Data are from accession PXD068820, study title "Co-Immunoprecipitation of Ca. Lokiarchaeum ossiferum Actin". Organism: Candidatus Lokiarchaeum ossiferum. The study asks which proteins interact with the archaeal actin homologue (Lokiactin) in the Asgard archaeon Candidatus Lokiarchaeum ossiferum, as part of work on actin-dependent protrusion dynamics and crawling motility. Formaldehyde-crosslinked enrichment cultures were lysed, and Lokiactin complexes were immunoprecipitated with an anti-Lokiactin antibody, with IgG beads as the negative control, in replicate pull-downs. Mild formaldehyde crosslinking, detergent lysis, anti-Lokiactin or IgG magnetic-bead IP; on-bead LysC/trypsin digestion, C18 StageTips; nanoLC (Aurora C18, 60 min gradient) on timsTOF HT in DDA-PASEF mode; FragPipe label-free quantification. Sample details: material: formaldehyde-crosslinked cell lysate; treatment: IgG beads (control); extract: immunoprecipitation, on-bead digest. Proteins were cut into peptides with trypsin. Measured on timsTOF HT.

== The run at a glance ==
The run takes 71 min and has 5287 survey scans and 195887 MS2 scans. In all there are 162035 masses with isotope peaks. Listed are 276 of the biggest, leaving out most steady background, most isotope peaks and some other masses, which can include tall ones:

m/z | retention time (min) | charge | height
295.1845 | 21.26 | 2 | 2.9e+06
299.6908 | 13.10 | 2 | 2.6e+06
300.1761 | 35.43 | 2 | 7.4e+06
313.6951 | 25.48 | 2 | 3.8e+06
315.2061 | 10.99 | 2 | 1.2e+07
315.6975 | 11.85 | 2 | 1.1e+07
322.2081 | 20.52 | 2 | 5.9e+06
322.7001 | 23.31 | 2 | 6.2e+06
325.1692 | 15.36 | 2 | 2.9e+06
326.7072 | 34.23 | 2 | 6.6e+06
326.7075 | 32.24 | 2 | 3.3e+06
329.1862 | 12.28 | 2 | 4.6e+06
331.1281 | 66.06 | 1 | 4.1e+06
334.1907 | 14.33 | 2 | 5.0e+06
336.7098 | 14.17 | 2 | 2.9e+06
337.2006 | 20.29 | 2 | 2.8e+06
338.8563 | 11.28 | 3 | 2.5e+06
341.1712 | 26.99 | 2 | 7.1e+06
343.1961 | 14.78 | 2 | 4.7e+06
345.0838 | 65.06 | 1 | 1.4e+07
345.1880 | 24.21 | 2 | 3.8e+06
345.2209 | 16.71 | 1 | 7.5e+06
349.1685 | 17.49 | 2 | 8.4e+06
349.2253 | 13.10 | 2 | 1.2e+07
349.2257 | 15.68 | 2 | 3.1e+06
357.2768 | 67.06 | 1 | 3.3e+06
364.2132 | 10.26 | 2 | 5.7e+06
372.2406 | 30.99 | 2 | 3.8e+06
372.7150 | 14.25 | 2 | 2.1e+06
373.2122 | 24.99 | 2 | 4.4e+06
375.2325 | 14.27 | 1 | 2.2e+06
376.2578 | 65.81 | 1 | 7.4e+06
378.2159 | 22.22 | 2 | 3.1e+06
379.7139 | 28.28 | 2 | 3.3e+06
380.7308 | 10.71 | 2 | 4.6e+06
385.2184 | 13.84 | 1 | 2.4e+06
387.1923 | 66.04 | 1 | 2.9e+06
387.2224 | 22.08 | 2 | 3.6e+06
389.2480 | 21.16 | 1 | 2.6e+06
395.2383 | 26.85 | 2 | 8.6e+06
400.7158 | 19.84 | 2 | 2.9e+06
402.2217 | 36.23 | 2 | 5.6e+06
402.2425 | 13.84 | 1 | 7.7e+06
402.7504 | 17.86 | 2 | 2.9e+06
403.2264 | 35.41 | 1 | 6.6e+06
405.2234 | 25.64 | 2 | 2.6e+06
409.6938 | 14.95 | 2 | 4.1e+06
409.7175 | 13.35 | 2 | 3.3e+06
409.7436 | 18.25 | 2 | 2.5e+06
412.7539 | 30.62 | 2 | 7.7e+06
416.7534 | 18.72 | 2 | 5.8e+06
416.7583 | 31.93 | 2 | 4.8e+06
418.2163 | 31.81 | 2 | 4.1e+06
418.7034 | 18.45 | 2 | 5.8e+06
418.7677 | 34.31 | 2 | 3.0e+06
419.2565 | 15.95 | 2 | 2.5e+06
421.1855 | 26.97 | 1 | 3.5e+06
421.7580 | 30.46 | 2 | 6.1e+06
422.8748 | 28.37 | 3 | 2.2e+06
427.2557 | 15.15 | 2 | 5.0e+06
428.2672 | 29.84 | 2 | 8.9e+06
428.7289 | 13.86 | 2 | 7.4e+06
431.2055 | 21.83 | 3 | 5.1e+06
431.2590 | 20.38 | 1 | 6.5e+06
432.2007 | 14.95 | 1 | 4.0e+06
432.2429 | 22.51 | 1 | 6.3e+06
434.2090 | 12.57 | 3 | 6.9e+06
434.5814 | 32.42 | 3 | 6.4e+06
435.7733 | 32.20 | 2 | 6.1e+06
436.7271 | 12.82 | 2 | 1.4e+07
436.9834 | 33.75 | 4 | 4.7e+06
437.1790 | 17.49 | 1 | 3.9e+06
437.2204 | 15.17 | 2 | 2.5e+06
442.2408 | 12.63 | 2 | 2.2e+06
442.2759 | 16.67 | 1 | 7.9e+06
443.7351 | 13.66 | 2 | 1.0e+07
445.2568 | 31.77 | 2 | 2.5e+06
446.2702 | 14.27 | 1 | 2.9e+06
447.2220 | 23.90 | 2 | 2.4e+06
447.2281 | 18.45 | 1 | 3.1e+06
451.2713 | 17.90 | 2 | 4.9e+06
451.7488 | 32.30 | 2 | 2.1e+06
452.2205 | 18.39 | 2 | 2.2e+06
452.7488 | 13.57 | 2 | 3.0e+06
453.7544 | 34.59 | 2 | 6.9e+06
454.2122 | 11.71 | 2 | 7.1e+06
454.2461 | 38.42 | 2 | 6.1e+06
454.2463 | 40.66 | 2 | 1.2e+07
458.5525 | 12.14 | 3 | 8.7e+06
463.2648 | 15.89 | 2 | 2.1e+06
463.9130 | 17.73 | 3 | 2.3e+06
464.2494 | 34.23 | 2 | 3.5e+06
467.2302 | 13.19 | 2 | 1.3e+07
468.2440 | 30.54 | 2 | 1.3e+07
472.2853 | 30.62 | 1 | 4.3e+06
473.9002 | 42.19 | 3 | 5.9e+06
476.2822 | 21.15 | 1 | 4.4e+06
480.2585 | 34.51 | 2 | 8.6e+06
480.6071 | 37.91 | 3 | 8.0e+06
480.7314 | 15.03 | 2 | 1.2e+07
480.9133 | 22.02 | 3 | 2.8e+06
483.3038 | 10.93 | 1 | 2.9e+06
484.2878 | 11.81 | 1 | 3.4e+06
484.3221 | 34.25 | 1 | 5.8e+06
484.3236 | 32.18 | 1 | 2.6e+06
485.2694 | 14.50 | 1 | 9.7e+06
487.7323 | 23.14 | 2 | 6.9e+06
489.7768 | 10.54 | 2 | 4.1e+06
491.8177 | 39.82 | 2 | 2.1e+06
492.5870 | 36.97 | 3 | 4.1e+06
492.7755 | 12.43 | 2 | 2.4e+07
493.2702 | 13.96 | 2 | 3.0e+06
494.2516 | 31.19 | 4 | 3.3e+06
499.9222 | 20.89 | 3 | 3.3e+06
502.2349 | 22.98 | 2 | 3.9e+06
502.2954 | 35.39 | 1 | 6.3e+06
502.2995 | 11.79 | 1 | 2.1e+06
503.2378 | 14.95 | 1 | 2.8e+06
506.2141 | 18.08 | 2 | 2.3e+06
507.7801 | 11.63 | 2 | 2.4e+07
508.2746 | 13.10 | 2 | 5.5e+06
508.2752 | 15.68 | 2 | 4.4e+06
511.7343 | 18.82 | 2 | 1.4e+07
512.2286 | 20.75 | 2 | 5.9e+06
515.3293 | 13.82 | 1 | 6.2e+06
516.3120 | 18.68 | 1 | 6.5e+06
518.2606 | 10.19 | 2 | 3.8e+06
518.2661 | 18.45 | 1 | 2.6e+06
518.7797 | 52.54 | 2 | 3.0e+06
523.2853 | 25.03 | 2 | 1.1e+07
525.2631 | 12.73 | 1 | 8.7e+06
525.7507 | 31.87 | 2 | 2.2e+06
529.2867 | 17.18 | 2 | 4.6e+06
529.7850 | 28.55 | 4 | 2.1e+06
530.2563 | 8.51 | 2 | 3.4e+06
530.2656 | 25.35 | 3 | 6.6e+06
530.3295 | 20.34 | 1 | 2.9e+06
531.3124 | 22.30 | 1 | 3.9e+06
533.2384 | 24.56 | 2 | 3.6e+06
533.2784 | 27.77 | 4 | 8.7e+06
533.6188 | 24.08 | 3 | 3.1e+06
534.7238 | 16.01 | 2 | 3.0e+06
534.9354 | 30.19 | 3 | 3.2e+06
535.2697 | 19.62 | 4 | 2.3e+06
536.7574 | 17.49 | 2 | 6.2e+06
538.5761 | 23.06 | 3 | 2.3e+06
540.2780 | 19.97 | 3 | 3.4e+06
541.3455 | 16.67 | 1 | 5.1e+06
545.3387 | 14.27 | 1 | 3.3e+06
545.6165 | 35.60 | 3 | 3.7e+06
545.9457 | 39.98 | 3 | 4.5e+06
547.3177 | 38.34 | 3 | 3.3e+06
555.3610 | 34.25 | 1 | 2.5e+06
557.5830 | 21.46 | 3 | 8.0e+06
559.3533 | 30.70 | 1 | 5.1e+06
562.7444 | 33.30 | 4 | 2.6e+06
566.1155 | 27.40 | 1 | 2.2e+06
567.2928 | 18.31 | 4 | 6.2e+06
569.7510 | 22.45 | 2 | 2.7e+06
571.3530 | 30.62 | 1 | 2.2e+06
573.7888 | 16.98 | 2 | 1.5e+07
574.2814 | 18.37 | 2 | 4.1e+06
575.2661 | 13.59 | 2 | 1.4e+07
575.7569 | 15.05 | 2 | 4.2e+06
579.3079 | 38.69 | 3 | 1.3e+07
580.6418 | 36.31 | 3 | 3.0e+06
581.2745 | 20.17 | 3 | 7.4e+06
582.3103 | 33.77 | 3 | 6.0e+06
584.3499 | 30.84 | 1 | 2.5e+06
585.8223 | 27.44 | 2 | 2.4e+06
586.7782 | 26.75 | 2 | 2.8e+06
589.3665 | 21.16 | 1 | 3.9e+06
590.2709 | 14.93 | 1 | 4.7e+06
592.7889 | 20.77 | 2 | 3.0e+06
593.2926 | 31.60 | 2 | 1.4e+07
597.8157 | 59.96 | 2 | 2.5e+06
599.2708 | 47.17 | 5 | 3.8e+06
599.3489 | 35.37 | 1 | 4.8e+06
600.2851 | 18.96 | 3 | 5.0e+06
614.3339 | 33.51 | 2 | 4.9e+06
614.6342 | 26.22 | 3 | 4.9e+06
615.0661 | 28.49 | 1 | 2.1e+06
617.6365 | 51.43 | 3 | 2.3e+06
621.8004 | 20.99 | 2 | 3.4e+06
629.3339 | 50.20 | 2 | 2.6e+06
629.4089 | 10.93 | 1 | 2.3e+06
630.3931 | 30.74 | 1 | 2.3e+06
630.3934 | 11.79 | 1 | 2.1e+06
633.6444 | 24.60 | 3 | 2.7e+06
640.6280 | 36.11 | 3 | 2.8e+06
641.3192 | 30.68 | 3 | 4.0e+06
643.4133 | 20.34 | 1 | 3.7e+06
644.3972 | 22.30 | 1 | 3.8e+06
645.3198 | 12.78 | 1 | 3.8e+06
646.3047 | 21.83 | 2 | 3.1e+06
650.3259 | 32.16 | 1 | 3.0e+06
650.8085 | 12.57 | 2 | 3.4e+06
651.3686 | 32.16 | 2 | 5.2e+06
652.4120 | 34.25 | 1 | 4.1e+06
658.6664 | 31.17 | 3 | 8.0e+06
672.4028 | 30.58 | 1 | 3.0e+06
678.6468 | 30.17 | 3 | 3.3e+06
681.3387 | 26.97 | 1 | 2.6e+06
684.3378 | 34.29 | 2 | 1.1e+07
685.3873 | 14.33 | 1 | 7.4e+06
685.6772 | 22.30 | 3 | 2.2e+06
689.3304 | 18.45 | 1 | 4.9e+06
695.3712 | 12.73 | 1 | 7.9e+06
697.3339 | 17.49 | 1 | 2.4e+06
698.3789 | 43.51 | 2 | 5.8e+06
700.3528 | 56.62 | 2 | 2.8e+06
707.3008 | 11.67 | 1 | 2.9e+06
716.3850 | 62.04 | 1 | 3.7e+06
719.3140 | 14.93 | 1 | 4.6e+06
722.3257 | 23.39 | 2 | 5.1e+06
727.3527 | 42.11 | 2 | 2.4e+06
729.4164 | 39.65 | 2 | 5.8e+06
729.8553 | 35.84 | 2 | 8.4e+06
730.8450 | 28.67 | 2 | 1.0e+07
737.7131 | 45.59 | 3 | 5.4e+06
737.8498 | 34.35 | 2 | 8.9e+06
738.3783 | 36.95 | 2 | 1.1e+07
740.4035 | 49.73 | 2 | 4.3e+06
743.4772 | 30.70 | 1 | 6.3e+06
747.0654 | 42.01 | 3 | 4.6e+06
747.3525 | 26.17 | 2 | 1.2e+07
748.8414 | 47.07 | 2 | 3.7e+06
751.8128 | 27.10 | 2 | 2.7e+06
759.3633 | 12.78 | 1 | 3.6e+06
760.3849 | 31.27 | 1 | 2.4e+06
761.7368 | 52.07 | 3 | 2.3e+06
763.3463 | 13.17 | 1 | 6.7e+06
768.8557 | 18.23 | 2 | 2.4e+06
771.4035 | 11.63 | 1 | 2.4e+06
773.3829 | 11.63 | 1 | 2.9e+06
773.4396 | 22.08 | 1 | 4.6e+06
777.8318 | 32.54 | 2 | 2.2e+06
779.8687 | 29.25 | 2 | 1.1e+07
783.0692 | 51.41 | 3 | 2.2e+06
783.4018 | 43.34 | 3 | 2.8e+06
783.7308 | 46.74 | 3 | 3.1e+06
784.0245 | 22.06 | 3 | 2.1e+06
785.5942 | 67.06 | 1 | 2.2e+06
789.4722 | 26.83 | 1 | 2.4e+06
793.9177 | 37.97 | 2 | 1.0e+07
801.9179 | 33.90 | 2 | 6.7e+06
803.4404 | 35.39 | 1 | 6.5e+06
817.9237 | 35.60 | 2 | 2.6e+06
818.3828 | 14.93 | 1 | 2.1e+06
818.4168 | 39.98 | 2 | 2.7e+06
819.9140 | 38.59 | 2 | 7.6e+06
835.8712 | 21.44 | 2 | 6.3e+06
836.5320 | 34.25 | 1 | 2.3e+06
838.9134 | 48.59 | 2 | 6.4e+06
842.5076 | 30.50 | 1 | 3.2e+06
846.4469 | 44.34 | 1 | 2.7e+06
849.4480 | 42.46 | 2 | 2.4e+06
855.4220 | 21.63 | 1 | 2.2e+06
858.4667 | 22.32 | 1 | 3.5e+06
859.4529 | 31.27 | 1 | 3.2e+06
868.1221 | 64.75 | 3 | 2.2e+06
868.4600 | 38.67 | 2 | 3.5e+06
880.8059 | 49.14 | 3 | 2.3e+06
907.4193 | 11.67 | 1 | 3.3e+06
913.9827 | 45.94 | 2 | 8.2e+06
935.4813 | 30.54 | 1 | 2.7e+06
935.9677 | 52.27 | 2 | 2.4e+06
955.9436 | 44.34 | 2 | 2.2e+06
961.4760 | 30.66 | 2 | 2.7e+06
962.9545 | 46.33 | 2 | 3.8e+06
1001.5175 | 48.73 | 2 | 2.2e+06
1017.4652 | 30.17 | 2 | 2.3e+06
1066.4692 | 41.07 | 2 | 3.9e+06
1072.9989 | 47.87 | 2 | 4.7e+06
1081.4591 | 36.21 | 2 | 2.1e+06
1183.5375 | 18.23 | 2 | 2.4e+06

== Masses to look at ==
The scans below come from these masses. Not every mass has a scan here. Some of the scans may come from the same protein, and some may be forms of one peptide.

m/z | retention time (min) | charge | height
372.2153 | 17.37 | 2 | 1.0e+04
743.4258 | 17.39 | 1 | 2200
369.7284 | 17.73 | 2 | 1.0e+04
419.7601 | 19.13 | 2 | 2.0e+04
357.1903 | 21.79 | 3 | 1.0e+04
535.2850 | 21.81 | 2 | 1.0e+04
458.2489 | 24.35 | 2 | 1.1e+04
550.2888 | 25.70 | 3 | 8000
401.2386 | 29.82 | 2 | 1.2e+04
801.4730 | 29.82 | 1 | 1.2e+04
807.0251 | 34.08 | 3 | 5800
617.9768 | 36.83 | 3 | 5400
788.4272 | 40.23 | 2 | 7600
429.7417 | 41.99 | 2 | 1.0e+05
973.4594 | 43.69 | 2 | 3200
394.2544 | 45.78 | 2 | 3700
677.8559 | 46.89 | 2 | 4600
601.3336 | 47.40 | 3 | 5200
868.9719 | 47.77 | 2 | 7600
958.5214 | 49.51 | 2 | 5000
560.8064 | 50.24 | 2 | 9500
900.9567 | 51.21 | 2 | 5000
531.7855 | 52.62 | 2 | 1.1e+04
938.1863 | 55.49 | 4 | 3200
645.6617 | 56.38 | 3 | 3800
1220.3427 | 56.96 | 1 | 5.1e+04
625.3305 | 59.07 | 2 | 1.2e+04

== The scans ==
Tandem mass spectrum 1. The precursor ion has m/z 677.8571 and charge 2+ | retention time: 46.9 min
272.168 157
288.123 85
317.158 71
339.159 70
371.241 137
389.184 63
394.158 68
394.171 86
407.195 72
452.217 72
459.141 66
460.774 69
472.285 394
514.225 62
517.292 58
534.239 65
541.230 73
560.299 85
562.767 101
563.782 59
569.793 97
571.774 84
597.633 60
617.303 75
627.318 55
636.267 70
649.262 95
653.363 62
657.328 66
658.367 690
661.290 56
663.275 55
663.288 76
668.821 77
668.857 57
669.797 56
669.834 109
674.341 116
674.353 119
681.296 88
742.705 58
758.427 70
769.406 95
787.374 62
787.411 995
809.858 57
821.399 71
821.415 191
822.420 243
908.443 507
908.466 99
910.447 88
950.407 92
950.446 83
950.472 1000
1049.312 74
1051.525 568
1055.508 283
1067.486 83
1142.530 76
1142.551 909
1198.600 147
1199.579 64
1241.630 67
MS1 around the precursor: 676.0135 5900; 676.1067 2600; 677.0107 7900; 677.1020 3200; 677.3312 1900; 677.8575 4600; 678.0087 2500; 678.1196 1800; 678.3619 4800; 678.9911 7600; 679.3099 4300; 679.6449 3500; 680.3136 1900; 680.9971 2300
Labelled peaks: 560.299 (y5), 562.767 (y10-H2O++), 571.774 (y10++), 657.328 (y6-NH3), 668.857 (precursor-H2O++), 674.341 (y6), 821.415 (y7), 908.443 (y8), 1055.508 (y9), 1142.551 (y10), 1241.630 (y11)
Sequence: LVSFSFNGNEIK 99%
Protein: Ferredoxin--NADP reductase (NEF87_004805, A0ABY6HYA4)

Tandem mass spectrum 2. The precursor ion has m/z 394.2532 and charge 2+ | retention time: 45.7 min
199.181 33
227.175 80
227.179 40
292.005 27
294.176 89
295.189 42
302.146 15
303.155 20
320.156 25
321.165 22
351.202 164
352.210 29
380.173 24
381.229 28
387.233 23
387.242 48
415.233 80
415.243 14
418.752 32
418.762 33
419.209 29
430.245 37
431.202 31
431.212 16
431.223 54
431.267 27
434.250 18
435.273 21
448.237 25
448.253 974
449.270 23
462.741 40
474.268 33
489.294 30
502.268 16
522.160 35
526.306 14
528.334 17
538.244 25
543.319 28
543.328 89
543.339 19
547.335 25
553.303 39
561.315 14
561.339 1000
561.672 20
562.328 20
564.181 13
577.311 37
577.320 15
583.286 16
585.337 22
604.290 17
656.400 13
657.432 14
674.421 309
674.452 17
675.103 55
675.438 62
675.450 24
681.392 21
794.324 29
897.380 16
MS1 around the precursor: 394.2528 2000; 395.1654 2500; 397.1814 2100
Labelled peaks: 199.181 (a2), 227.175 (b2), 351.202 (y3), 415.233 (int(LPGF)), 430.245 (y4-H2O), 431.223 (y4-NH3), 448.253 (y4), 561.339 (y5), 674.421 (y6)
Sequence: IILPGFK 99%
Protein: 3',5'-cyclic adenosine monophosphate phosphodiesterase CpdA (NEF87_001014, A0ABY6HQI3)

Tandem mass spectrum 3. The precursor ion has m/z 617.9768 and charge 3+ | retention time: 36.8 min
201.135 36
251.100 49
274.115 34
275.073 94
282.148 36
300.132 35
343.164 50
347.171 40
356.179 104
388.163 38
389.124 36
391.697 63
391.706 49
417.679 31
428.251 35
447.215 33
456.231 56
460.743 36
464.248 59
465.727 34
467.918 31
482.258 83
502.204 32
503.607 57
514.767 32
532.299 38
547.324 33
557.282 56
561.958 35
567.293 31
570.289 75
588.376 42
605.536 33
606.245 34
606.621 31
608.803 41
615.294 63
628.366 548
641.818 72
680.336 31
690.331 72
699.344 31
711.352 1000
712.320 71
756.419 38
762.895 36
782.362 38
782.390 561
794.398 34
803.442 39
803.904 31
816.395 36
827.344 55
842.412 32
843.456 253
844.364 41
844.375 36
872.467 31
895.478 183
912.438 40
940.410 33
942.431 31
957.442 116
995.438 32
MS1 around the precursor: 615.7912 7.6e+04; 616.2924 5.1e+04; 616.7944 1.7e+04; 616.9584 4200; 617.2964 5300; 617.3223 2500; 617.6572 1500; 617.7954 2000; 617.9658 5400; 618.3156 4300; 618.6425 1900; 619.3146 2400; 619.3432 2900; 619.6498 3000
Labelled peaks: 343.164 (b3), 347.171 (y7-H2O++), 356.179 (y7++), 388.163 (int(LNC[Carbamidomethyl])), 389.124 (int(NC[Carbamidomethyl]N)), 391.697 (y8++), 456.231 (y4), 502.204 (int(NLNC[Carbamidomethyl])), 557.282 (y5), 570.289 (b5), 641.818 (y12++), 690.331 (y13-NH3++), 711.352 (y7), 712.320 (b6-H2O), 782.390 (y8), 803.904 (y15-NH3++), 827.344 (b7-NH3), 844.364 (b7), 895.478 (y9), 940.410 (b8-NH3), 957.442 (b8)
Sequence: IDNLNC[Carbamidomethyl]NLLAPGTHSGR 99%
Protein: Large ribosomal subunit protein uL4 (rpl4, A0ABY6HSE1)

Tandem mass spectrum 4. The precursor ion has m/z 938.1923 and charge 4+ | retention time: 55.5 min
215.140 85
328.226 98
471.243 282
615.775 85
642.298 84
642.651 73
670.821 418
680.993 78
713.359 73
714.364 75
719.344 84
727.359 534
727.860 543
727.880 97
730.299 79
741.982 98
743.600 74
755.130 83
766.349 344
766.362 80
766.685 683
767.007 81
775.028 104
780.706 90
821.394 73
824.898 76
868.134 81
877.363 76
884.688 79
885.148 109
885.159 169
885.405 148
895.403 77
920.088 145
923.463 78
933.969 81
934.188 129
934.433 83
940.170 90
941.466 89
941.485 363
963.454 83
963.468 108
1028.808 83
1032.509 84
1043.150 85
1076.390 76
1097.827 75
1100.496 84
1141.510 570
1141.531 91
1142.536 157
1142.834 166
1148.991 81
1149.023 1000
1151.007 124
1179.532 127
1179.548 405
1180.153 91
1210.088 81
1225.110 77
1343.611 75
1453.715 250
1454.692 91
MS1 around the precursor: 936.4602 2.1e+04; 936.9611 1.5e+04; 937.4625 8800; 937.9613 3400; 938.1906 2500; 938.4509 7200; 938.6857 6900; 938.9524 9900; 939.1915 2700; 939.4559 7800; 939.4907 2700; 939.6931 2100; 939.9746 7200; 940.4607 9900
Labelled peaks: 215.140 (b2), 328.226 (b3), 642.651 (y16+++), 670.821 (b11++), 727.359 (b12++), 727.860 (b12++ iso1), 766.349 (y19+++), 766.685 (y19+++ iso1), 963.454 (y16++), 1100.496 (y18++), 1141.510 (y28+++), 1149.023 (y19++), 1453.715 (b12)
Sequence: TILPVFHC[Carbamidomethyl]DQEIPC[Carbamidomethyl]NPC[Carbamidomethyl]STVC[Carbamidomethyl]PQELIHIDEK 60%; else other 40%
Protein: Ferredoxin--NADP reductase (NEF87_004805, A0ABY6HYA4), if the peptide is right

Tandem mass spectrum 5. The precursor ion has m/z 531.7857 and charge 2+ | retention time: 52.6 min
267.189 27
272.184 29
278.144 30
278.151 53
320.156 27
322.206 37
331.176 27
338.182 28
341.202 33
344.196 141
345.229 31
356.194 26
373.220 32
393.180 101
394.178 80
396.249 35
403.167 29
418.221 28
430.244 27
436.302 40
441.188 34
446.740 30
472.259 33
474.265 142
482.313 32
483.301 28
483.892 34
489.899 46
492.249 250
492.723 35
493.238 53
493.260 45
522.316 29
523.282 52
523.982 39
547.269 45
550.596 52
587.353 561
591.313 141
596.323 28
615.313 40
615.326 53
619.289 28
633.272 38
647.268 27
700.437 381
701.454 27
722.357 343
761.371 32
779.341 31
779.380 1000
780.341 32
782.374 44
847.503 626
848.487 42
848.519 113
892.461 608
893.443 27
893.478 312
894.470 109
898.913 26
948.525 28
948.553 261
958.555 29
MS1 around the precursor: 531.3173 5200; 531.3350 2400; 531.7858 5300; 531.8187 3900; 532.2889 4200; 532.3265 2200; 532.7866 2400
Labelled peaks: 278.151 (y2), 393.180 (y3), 446.740 (y8++), 472.259 (b5), 492.249 (y4), 591.313 (y5), 722.357 (y6), 761.371 (y7-H2O), 779.380 (y7), 892.461 (y8)
Sequence: GILGMVVDMK 99%
Protein: Crotonobetainyl-CoA reductase (NEF87_000329, A0ABY6HN94)

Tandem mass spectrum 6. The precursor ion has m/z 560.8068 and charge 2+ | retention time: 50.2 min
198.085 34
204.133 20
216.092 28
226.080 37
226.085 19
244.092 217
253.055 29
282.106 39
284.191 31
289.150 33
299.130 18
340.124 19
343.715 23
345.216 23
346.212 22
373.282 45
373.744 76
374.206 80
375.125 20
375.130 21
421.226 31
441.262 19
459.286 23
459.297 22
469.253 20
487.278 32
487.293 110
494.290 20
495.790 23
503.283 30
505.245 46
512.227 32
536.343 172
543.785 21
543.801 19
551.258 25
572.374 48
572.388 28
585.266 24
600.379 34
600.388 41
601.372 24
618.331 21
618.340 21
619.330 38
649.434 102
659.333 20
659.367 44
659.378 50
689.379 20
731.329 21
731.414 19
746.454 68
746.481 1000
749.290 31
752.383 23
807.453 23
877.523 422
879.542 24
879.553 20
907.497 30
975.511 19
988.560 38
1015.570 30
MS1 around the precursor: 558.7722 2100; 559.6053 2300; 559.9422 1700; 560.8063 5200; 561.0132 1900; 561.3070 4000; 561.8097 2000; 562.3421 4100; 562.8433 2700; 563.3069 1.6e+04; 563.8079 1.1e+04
Labelled peaks: 226.080 (b2-H2O), 244.092 (b2), 373.282 (y3), 373.744 (y6++), 374.206 (int(PLY)), 375.130 (b3), 487.293 (int(PLYI)), 505.245 (int(MPLY)), 536.343 (y4), 585.266 (b5), 600.379 (int(PLYIL)), 649.434 (y5), 746.481 (y6), 877.523 (y7), 988.560 (y8-NH3)
Sequence: DQMPLYILK 99%
Protein: Crotonobetainyl-CoA reductase (NEF87_000329, A0ABY6HN94)

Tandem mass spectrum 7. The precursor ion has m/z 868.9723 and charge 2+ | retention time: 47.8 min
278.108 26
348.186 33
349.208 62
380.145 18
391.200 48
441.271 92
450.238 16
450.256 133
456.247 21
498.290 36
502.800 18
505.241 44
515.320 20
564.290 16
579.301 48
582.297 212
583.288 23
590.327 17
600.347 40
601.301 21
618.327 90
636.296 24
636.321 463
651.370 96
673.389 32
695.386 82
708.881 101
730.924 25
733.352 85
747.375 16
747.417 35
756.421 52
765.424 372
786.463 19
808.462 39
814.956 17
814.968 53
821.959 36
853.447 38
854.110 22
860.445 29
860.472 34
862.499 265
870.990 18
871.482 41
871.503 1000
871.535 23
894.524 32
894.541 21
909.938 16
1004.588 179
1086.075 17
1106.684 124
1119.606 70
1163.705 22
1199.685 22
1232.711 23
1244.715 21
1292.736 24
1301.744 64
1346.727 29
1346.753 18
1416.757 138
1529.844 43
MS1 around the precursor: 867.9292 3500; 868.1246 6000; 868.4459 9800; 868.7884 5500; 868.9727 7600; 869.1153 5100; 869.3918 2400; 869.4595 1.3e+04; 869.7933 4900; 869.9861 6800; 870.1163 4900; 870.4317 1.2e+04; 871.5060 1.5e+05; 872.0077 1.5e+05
Labelled peaks: 278.108 (b2), 348.186 (y4), 391.200 (b3), 456.247 (int(INLD)), 502.800 (y10++), 505.241 (b4), 564.290 (y6-H2O), 582.297 (y6), 590.327 (a5), 601.301 (b5-NH3), 618.327 (b5), 695.386 (y7), 733.352 (b6), 808.462 (y8), 860.445 (precursor-NH3++), 1004.588 (y10), 1119.606 (y11), 1232.711 (y12), 1346.753 (y13)
Sequence: NYINLDPVIIPHSGGK 99%
Protein: 30S ribosomal protein S7 (NEF87_001569, A0ABY6HS41)

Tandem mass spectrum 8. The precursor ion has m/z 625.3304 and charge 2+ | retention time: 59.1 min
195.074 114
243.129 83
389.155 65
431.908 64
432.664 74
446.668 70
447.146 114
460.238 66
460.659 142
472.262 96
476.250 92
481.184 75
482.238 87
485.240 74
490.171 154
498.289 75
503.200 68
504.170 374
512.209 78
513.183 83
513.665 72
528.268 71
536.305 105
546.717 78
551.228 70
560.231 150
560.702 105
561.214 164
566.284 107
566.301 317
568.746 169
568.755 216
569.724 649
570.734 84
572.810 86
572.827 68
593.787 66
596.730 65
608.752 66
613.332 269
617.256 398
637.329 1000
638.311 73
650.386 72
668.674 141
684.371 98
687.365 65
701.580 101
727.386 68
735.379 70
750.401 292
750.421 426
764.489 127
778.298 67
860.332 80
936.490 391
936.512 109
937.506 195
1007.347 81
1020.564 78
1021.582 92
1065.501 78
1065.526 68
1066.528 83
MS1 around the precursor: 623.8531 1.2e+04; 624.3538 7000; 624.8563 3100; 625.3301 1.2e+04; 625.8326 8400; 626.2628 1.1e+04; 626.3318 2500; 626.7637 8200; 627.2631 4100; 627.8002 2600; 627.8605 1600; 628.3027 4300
Labelled peaks: 460.238 (y7-NH3++), 482.238 (b4-H2O), 613.332 (b5), 637.329 (y5), 684.371 (b6), 750.421 (y6), 936.490 (y7)
Sequence: LEAWLARYDI 70%; else other 30%
Protein: Ribonuclease J (NEF87_000667, A0ABY6HNC9), if the peptide is right

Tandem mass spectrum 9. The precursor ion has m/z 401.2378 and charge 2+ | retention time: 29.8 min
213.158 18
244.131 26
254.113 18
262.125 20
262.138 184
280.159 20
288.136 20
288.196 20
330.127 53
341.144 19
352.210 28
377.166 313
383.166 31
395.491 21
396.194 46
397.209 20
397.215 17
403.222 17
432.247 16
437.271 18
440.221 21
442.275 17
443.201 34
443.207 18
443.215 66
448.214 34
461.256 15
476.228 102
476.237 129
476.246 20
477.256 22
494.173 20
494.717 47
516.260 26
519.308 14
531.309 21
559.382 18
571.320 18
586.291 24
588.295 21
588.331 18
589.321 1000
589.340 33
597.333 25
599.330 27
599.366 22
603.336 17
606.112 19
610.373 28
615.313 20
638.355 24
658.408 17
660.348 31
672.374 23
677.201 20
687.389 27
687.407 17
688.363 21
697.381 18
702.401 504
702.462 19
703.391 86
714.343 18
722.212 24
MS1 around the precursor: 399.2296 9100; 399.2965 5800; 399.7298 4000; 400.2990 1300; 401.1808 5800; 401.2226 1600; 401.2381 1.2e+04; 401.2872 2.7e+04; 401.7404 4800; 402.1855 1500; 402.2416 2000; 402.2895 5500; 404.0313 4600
Labelled peaks: 213.158 (b2), 244.131 (y2-H2O), 262.138 (y2), 330.127 (int(VDD)), 377.166 (y3), 443.215 (int(LVDD)), 476.237 (y4), 571.320 (y5-H2O), 589.321 (y5), 702.401 (y6)
Sequence: VLLVDDK 99%
Protein: Ferredoxin--NADP reductase (NEF87_004805, A0ABY6HYA4)

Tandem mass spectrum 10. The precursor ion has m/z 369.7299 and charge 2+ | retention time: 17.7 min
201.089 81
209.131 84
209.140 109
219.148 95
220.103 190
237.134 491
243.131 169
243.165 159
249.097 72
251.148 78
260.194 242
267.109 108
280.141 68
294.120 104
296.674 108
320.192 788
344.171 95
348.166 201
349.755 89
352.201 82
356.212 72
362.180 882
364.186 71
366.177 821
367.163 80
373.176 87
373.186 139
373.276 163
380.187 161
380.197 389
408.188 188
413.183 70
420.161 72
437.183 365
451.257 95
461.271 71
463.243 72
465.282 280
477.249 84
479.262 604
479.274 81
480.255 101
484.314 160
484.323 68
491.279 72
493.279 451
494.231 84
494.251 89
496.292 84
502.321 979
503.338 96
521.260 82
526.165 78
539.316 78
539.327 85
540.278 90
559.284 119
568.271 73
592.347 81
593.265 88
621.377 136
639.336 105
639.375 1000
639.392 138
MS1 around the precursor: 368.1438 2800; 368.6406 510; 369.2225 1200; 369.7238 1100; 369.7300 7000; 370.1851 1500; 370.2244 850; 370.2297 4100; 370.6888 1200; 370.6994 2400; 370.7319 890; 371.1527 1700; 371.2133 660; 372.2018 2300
Labelled peaks: -
Sequence: unidentified

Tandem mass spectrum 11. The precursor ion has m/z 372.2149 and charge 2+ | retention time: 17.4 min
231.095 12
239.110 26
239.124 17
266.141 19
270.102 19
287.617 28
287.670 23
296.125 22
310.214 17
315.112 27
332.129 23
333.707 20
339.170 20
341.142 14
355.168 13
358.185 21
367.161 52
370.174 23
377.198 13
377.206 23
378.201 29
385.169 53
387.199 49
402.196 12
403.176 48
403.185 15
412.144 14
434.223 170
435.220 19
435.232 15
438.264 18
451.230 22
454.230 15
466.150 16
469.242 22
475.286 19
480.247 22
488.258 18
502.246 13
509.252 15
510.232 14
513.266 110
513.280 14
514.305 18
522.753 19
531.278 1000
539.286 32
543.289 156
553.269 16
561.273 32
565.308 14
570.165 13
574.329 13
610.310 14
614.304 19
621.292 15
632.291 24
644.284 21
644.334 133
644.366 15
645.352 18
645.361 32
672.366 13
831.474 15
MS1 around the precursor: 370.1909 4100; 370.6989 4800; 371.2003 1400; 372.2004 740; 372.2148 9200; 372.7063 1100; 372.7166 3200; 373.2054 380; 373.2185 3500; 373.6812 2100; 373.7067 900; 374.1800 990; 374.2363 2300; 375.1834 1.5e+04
Labelled peaks: 266.141 (y5++), 310.214 (b3), 377.206 (y3), 434.223 (y4), 513.266 (y5-H2O), 531.278 (y5), 644.366 (y6)
Sequence: VIPGTEK 85%; else other 15%
Protein: Ferredoxin--NADP reductase (NEF87_004805, A0ABY6HYA4)

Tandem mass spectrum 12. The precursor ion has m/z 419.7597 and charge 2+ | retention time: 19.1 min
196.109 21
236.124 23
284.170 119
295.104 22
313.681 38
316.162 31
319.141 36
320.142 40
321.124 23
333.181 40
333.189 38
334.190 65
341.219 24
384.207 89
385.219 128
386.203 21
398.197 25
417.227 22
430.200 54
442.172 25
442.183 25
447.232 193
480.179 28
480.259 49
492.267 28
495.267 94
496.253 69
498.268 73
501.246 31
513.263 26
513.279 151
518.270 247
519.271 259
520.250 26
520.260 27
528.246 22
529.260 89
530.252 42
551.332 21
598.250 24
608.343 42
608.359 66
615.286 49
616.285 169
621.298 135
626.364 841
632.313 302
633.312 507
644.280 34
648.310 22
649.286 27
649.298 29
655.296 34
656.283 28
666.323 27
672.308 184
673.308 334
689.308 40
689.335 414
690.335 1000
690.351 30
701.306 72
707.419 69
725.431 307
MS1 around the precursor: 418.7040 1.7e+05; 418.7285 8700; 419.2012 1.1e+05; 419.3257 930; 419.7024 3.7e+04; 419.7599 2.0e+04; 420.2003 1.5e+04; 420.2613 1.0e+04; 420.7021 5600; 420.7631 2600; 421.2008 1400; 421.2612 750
Labelled peaks: 284.170 (y2), 313.681 (y5++), 341.219 (int(VLQ)), 385.219 (y3), 480.259 (int(LQTH)), 495.267 (y4-H2O), 496.253 (y4-NH3), 513.279 (y4), 608.359 (y5-H2O), 626.364 (y5), 707.419 (y6-H2O), 725.431 (y6)
Sequence: LVLQTHK 98%
Protein: Ferredoxin--NADP reductase (NEF87_004805, A0ABY6HYA4)

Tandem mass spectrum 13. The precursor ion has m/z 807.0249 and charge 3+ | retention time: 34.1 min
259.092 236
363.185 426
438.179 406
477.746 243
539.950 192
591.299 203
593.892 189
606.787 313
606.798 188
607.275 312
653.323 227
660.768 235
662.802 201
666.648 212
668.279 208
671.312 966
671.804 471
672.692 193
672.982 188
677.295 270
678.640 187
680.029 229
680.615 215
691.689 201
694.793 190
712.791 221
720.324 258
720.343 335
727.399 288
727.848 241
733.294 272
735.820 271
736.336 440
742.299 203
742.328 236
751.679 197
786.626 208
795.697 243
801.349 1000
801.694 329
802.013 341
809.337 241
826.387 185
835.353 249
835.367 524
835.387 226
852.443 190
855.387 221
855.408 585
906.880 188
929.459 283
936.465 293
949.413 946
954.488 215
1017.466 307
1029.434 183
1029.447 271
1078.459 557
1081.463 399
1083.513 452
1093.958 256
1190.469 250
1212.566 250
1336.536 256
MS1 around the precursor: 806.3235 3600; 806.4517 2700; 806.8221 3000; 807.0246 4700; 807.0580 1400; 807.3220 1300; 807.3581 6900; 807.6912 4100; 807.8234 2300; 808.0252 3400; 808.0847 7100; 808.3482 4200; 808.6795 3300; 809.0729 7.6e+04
Labelled peaks: 259.092 (int(EE)), 363.185 (y3), 477.746 (b8++), 591.299 (y5), 606.787 (b10++), 662.802 (b11-NH3++), 671.312 (b11++), 720.343 (y6), 733.294 (y12++), 735.820 (b12++), 742.328 (b6), 801.349 (precursor-NH3+++), 835.367 (y7), 855.408 (b7), 936.465 (b8-H2O), 949.413 (y8), 954.488 (b8), 1078.459 (y9), 1081.463 (y18++), 1083.513 (b9), 1190.469 (y10-NH3), 1212.566 (b10), 1336.536 (y11)
Sequence: EKPEEEIVEEEENDEDIESK 99%
Protein: 30S ribosomal protein S7 (NEF87_001569, A0ABY6HS41)

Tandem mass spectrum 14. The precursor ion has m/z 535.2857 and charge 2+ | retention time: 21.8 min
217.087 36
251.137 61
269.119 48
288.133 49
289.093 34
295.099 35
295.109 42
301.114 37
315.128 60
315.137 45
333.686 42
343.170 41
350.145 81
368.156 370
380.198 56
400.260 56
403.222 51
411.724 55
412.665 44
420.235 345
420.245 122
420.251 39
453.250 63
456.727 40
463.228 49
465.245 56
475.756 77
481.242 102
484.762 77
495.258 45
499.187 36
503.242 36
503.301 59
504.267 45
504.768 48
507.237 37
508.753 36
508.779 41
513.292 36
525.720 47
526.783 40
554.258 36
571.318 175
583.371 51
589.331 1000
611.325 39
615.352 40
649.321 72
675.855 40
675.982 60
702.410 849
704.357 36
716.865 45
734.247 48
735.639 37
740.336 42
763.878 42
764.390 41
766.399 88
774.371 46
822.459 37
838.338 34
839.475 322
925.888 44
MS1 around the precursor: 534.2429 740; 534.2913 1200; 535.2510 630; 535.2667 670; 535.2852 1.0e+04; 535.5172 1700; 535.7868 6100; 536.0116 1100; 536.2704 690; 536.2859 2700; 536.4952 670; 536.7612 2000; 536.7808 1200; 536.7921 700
Labelled peaks: 350.145 (b3-H2O), 368.156 (b3), 411.724 (y7-NH3++), 420.245 (y7++), 463.228 (b4-H2O), 475.756 (y8-H2O++), 481.242 (b4), 484.762 (y8++), 571.318 (y5-H2O), 589.331 (y5), 702.410 (y6), 839.475 (y7)
Sequence: TEHISVVER 99%
Protein: 30S ribosomal protein S7 (NEF87_001569, A0ABY6HS41)

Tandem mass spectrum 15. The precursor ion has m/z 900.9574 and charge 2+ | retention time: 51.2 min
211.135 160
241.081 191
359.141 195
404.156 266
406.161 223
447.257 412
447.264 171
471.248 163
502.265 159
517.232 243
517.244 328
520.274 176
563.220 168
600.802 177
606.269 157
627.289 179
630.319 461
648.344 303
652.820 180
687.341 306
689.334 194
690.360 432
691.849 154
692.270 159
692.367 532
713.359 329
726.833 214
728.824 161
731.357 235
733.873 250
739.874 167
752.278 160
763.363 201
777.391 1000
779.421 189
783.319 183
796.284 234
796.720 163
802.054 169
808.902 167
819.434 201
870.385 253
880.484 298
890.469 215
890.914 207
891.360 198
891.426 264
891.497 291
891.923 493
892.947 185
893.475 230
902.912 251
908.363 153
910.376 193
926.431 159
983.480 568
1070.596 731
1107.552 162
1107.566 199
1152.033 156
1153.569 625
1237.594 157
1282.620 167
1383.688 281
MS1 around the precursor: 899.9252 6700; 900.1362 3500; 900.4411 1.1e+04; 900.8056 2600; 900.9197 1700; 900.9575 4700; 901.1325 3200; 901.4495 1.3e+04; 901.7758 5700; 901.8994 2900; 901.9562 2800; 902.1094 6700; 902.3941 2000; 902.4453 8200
Labelled peaks: 502.265 (b5-H2O), 520.274 (b5), 630.319 (b6-H2O), 648.344 (b6), 687.341 (b7-H2O), 691.849 (y12++), 739.874 (y13-NH3++), 870.385 (y7), 983.480 (y8), 1153.569 (y10)
Sequence: SFAITQGIIESYETNK 90%
Protein: Inositol 2-dehydrogenase/D-chiro-inositol 3-dehydrogenase (NEF87_002885, A0ABY6HSV7)

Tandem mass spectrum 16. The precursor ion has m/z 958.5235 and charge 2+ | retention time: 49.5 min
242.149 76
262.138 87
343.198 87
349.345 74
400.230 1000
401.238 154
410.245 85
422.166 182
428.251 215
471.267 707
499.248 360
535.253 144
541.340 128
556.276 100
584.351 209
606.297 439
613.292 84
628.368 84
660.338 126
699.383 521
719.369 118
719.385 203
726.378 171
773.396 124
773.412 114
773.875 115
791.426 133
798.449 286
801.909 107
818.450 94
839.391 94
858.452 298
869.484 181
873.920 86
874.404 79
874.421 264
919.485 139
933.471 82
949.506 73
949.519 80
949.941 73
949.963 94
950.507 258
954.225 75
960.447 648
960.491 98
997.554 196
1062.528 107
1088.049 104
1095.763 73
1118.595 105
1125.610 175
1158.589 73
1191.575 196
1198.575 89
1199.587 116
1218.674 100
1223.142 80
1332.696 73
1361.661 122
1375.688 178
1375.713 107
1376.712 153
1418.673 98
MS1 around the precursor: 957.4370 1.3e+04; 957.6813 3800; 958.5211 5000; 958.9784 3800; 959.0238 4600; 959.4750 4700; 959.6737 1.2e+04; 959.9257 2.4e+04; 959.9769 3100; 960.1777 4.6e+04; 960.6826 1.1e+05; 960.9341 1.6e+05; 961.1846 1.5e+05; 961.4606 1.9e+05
Labelled peaks: 400.230 (y3), 410.245 (b5-H2O), 428.251 (b5), 471.267 (y4), 541.340 (b6), 584.351 (y5), 628.368 (b7), 699.383 (y6), 773.412 (y14++), 791.426 (b8), 798.449 (y7), 801.909 (y15++), 858.452 (y16++), 869.484 (y8), 919.485 (b9), 949.506 (precursor-H2O++), 997.554 (y9), 1118.595 (b11), 1125.610 (y10), 1332.696 (b13), 1375.688 (y12)
Sequence: ISLGGISYQQAVDIAPQR 99%
Protein: 30S ribosomal protein S7 (NEF87_001569, A0ABY6HS41)
Probable co-eluting peptide: GIAEQGGLEEDVIALC[Carbamidomethyl]DK/2 at m/z 958.97, with 242.149 (b3), 262.138 (y2), 499.248 (b5), 535.253 (y4), 556.276 (b6), 606.297 (y5), 613.292 (b7), 726.378 (b8), 818.450 (y7), 933.471 (y8), 1361.661 (y12)

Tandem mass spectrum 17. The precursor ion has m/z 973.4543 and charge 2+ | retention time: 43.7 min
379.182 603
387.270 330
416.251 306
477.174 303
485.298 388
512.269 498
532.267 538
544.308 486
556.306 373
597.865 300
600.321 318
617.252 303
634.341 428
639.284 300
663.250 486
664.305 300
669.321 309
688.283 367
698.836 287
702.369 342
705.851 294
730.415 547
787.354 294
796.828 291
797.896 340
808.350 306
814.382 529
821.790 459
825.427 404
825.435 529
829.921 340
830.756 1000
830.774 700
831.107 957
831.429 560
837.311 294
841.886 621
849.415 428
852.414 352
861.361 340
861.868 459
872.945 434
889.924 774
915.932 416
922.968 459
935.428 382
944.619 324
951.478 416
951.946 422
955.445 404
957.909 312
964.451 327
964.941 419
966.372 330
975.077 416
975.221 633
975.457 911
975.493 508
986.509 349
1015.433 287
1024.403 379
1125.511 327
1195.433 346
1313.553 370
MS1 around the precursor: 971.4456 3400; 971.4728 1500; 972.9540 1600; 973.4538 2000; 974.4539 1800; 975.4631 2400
Labelled peaks: 379.182 (y3), 664.305 (y6), 702.369 (b7-H2O), 808.350 (y8), 831.429 (b8-H2O), 964.451 (precursor-H2O++), 964.941 (precursor-NH3++), 1313.553 (y13)
Sequence: LISFATSETGMGSDVAGM[Oxidation]R 60%; else other 40%
Protein: Crotonobetainyl-CoA reductase (NEF87_000329, A0ABY6HN94), if the peptide is right

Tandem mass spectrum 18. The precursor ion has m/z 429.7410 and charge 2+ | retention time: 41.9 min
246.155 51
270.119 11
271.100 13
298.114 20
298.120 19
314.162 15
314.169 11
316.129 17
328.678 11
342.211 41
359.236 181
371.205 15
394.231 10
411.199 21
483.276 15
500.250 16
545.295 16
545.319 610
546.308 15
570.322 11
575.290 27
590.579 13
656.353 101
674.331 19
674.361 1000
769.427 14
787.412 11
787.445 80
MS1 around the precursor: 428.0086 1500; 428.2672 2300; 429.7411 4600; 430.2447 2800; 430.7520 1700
Labelled peaks: -
Sequence: none found

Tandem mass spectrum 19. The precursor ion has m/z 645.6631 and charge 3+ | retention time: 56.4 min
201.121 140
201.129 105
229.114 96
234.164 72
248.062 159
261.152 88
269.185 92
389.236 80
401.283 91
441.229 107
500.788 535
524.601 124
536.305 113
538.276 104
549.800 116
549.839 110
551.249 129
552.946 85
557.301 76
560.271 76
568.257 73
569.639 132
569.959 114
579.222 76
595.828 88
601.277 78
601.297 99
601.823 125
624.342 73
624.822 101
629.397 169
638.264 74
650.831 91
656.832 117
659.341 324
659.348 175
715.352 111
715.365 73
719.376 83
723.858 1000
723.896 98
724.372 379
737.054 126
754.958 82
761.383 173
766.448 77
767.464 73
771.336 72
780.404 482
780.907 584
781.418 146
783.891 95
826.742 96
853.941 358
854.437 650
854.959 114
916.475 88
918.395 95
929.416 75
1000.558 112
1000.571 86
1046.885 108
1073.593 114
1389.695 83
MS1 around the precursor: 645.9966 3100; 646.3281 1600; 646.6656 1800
Labelled peaks: 201.121 (a2), 229.114 (b2), 401.283 (y3), 500.788 (y8++), 536.305 (y9++), 601.823 (y10++), 629.397 (y5), 650.831 (y11-NH3++), 659.341 (y11++), 715.352 (y12-NH3++), 723.858 (y12++), 766.448 (y6), 780.404 (y13++), 780.907 (y13++ iso1), 853.941 (y14++), 854.437 (y14++ iso1), 1000.571 (y8)
Sequence: DLFLEDMAPHHLDLIR 99%
Protein: Inositol 2-dehydrogenase/D-chiro-inositol 3-dehydrogenase (NEF87_002885, A0ABY6HSV7)

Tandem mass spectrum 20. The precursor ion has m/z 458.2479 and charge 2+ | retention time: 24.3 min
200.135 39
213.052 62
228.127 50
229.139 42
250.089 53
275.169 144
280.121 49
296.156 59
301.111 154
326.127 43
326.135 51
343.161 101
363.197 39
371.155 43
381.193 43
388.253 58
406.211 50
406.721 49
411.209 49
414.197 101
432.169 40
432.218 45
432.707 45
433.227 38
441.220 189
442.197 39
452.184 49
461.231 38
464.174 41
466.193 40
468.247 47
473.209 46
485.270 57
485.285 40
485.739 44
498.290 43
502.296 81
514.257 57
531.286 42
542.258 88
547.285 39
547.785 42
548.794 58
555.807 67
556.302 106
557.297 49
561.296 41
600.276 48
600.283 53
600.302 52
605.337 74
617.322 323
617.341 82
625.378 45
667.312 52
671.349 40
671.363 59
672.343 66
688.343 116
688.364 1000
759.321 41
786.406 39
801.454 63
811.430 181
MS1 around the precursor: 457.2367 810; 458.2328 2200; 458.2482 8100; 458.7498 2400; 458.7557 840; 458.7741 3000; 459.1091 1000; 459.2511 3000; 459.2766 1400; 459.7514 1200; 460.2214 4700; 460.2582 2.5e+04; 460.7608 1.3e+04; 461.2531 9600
Labelled peaks: 275.169 (y2), 301.111 (int(ADN)), 343.161 (int(DNL)), 388.253 (y3), 414.197 (b4), 485.270 (y4-NH3), 502.296 (y4), 600.302 (y5-NH3), 617.322 (y5), 688.364 (y6), 801.454 (y7)
Sequence: NLADNLQK 99%
Protein: Uncharacterized protein (NEF87_001813, A0ABY6HQB3)

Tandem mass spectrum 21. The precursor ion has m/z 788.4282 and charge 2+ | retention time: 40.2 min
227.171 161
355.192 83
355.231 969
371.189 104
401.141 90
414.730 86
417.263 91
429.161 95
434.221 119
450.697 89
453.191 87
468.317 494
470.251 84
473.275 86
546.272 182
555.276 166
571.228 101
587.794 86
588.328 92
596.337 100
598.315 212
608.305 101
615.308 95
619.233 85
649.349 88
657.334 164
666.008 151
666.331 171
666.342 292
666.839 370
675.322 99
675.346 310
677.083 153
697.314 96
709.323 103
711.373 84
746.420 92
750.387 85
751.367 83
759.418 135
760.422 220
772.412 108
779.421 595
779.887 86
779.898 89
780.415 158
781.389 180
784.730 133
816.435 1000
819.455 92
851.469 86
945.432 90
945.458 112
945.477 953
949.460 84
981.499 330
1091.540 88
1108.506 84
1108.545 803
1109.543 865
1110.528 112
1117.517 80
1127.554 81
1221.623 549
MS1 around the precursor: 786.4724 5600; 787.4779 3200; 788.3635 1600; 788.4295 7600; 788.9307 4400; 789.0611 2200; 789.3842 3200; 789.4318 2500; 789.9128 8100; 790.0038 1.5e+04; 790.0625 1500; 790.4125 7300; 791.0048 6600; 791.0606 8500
Labelled peaks: 227.171 (b2), 355.231 (b3), 468.317 (b4), 666.342 (y11-H2O++), 666.839 (y11-NH3++), 675.346 (y11++), 759.418 (y6), 760.422 (b6), 779.421 (precursor-H2O++), 816.435 (y7), 945.477 (y8), 1108.545 (y9), 1109.543 (y9 iso1), 1221.623 (y10)
Sequence: LLQIYEGTNQIQR 99%
Protein: Crotonobetainyl-CoA reductase (NEF87_000329, A0ABY6HN94)

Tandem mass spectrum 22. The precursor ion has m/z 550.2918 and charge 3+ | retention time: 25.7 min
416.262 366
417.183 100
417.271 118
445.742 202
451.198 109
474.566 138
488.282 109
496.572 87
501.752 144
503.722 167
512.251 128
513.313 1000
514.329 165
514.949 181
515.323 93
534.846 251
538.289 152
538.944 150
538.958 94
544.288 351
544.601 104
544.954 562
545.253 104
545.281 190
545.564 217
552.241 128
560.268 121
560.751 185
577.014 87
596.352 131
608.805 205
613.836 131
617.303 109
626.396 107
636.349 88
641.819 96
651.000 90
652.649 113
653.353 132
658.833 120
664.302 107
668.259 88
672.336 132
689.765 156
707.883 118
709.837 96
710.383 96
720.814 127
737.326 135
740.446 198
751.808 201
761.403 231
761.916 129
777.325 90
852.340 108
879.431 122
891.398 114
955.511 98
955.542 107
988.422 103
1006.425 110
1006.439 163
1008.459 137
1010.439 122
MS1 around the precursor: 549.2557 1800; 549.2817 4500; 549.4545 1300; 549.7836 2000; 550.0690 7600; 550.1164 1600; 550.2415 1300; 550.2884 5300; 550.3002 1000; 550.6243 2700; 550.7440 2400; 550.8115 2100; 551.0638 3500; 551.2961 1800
Labelled peaks: 416.262 (y4), 503.722 (b9-NH3++), 513.313 (y5), 538.289 (y10-NH3++), 544.288 (precursor-H2O+++), 560.268 (b10-NH3++), 617.303 (b11++), 626.396 (y6), 653.353 (y12++), 710.383 (y13++), 740.446 (y7), 891.398 (b8-H2O), 955.542 (y9), 1006.439 (b9-NH3)
Sequence: QTNNVHSQNLPIAGR 99%
Protein: Proteasome assembly chaperone family protein (NEF87_004525, A0ABY6HXJ8)

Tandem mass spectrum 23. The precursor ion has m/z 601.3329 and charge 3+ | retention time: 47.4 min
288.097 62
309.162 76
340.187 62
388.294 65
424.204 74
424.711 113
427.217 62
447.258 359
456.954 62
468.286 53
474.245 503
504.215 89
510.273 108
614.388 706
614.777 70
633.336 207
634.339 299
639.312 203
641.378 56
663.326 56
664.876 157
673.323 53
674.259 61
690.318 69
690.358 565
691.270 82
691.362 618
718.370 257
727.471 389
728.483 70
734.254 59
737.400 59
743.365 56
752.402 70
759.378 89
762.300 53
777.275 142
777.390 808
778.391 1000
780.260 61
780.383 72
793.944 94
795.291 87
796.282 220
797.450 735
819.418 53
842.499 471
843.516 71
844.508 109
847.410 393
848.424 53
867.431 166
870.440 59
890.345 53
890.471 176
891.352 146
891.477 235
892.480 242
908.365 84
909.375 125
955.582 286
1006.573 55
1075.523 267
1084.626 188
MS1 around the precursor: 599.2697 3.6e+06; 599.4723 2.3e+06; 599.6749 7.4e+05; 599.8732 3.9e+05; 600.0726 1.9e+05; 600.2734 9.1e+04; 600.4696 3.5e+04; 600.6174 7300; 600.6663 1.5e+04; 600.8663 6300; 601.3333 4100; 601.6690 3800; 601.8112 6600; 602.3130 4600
Labelled peaks: 340.187 (int(LPE)), 388.294 (y3), 468.286 (int(PEIK)), 474.245 (b5), 510.273 (int(PPAPF)), 614.388 (y5), 639.312 (int(PPAPFE)), 664.876 (y11++), 718.370 (b7), 727.471 (y6), 797.450 (y14++), 819.418 (a8), 842.499 (y7), 847.410 (b8), 955.582 (y8), 1075.523 (b10), 1084.626 (y9)
Sequence: AHPPAPFELDLPEIKK 99%
Protein: Ferredoxin--NADP reductase (NEF87_004805, A0ABY6HYA4)

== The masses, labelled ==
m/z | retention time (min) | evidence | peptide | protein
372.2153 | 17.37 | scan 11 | VIPGTEK | Ferredoxin--NADP reductase (A0ABY6HYA4)
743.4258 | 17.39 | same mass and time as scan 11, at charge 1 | VIPGTEK | Ferredoxin--NADP reductase (A0ABY6HYA4)
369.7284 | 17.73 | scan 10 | no label | -
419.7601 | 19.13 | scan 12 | LVLQTHK | Ferredoxin--NADP reductase (A0ABY6HYA4)
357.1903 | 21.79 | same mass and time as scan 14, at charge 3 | TEHISVVER | 30S ribosomal protein S7 (A0ABY6HS41)
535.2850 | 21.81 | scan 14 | TEHISVVER | 30S ribosomal protein S7 (A0ABY6HS41)
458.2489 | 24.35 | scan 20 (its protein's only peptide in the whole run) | NLADNLQK | Uncharacterized protein (A0ABY6HQB3) (rests on one peptide)
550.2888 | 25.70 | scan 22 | QTNNVHSQNLPIAGR | Proteasome assembly chaperone family protein (A0ABY6HXJ8)
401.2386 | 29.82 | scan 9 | VLLVDDK | Ferredoxin--NADP reductase (A0ABY6HYA4)
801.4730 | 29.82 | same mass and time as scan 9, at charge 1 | VLLVDDK | Ferredoxin--NADP reductase (A0ABY6HYA4)
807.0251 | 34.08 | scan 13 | EKPEEEIVEEEENDEDIESK | 30S ribosomal protein S7 (A0ABY6HS41)
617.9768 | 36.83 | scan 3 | IDNLNC[Carbamidomethyl]NLLAPGTHSGR | rpl4
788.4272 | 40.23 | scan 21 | LLQIYEGTNQIQR | Crotonobetainyl-CoA reductase (A0ABY6HN94)
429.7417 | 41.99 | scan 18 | no label | -
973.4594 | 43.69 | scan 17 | LISFATSETGMGSDVAGM[Oxidation]R (uncertain) | Crotonobetainyl-CoA reductase (A0ABY6HN94), if the peptide is right
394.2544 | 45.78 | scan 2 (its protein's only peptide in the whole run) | IILPGFK | 3',5'-cyclic adenosine monophosphate phosphodiesterase CpdA (A0ABY6HQI3) (rests on one peptide)
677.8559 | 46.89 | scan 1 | LVSFSFNGNEIK | Ferredoxin--NADP reductase (A0ABY6HYA4)
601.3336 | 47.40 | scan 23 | AHPPAPFELDLPEIKK | Ferredoxin--NADP reductase (A0ABY6HYA4)
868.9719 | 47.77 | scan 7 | NYINLDPVIIPHSGGK | 30S ribosomal protein S7 (A0ABY6HS41)
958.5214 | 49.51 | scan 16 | ISLGGISYQQAVDIAPQR | 30S ribosomal protein S7 (A0ABY6HS41)
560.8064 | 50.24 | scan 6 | DQMPLYILK | Crotonobetainyl-CoA reductase (A0ABY6HN94)
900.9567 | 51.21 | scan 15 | SFAITQGIIESYETNK | Inositol 2-dehydrogenase/D-chiro-inositol 3-dehydrogenase (A0ABY6HSV7)
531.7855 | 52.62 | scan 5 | GILGMVVDMK | Crotonobetainyl-CoA reductase (A0ABY6HN94)
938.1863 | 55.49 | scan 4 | TILPVFHC[Carbamidomethyl]DQEIPC[Carbamidomethyl]NPC[Carbamidomethyl]STVC[Carbamidomethyl]PQELIHIDEK (uncertain) | Ferredoxin--NADP reductase (A0ABY6HYA4), if the peptide is right
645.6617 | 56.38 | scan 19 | DLFLEDMAPHHLDLIR | Inositol 2-dehydrogenase/D-chiro-inositol 3-dehydrogenase (A0ABY6HSV7)
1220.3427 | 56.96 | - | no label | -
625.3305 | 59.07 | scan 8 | LEAWLARYDI (uncertain) | Ribonuclease J (A0ABY6HNC9), if the peptide is right

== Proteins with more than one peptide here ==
- Scans 1, 9, 11, 12 and 23: 5 peptides of Ferredoxin--NADP reductase (NEF87_004805, A0ABY6HYA4). These scans cover residues 19-30, 144-150, 157-163, 349-355 and 435-450 of its 694 residues. Scan 4 may belong here too.
- Scans 5, 6 and 21: 3 peptides of Crotonobetainyl-CoA reductase (NEF87_000329, A0ABY6HN94). These scans cover residues 36-44, 180-189 and 359-371 of its 450 residues. Scan 17 may belong here too.
- Scans 7, 13, 14 and 16: 4 peptides of 30S ribosomal protein S7 (NEF87_001569, A0ABY6HS41). These scans cover residues 7-26, 71-86, 95-103 and 172-189 of its 248 residues.
- Scans 15 and 19: 2 peptides of Inositol 2-dehydrogenase/D-chiro-inositol 3-dehydrogenase (NEF87_002885, A0ABY6HSV7). These scans cover residues 179-194 and 342-357 of its 370 residues.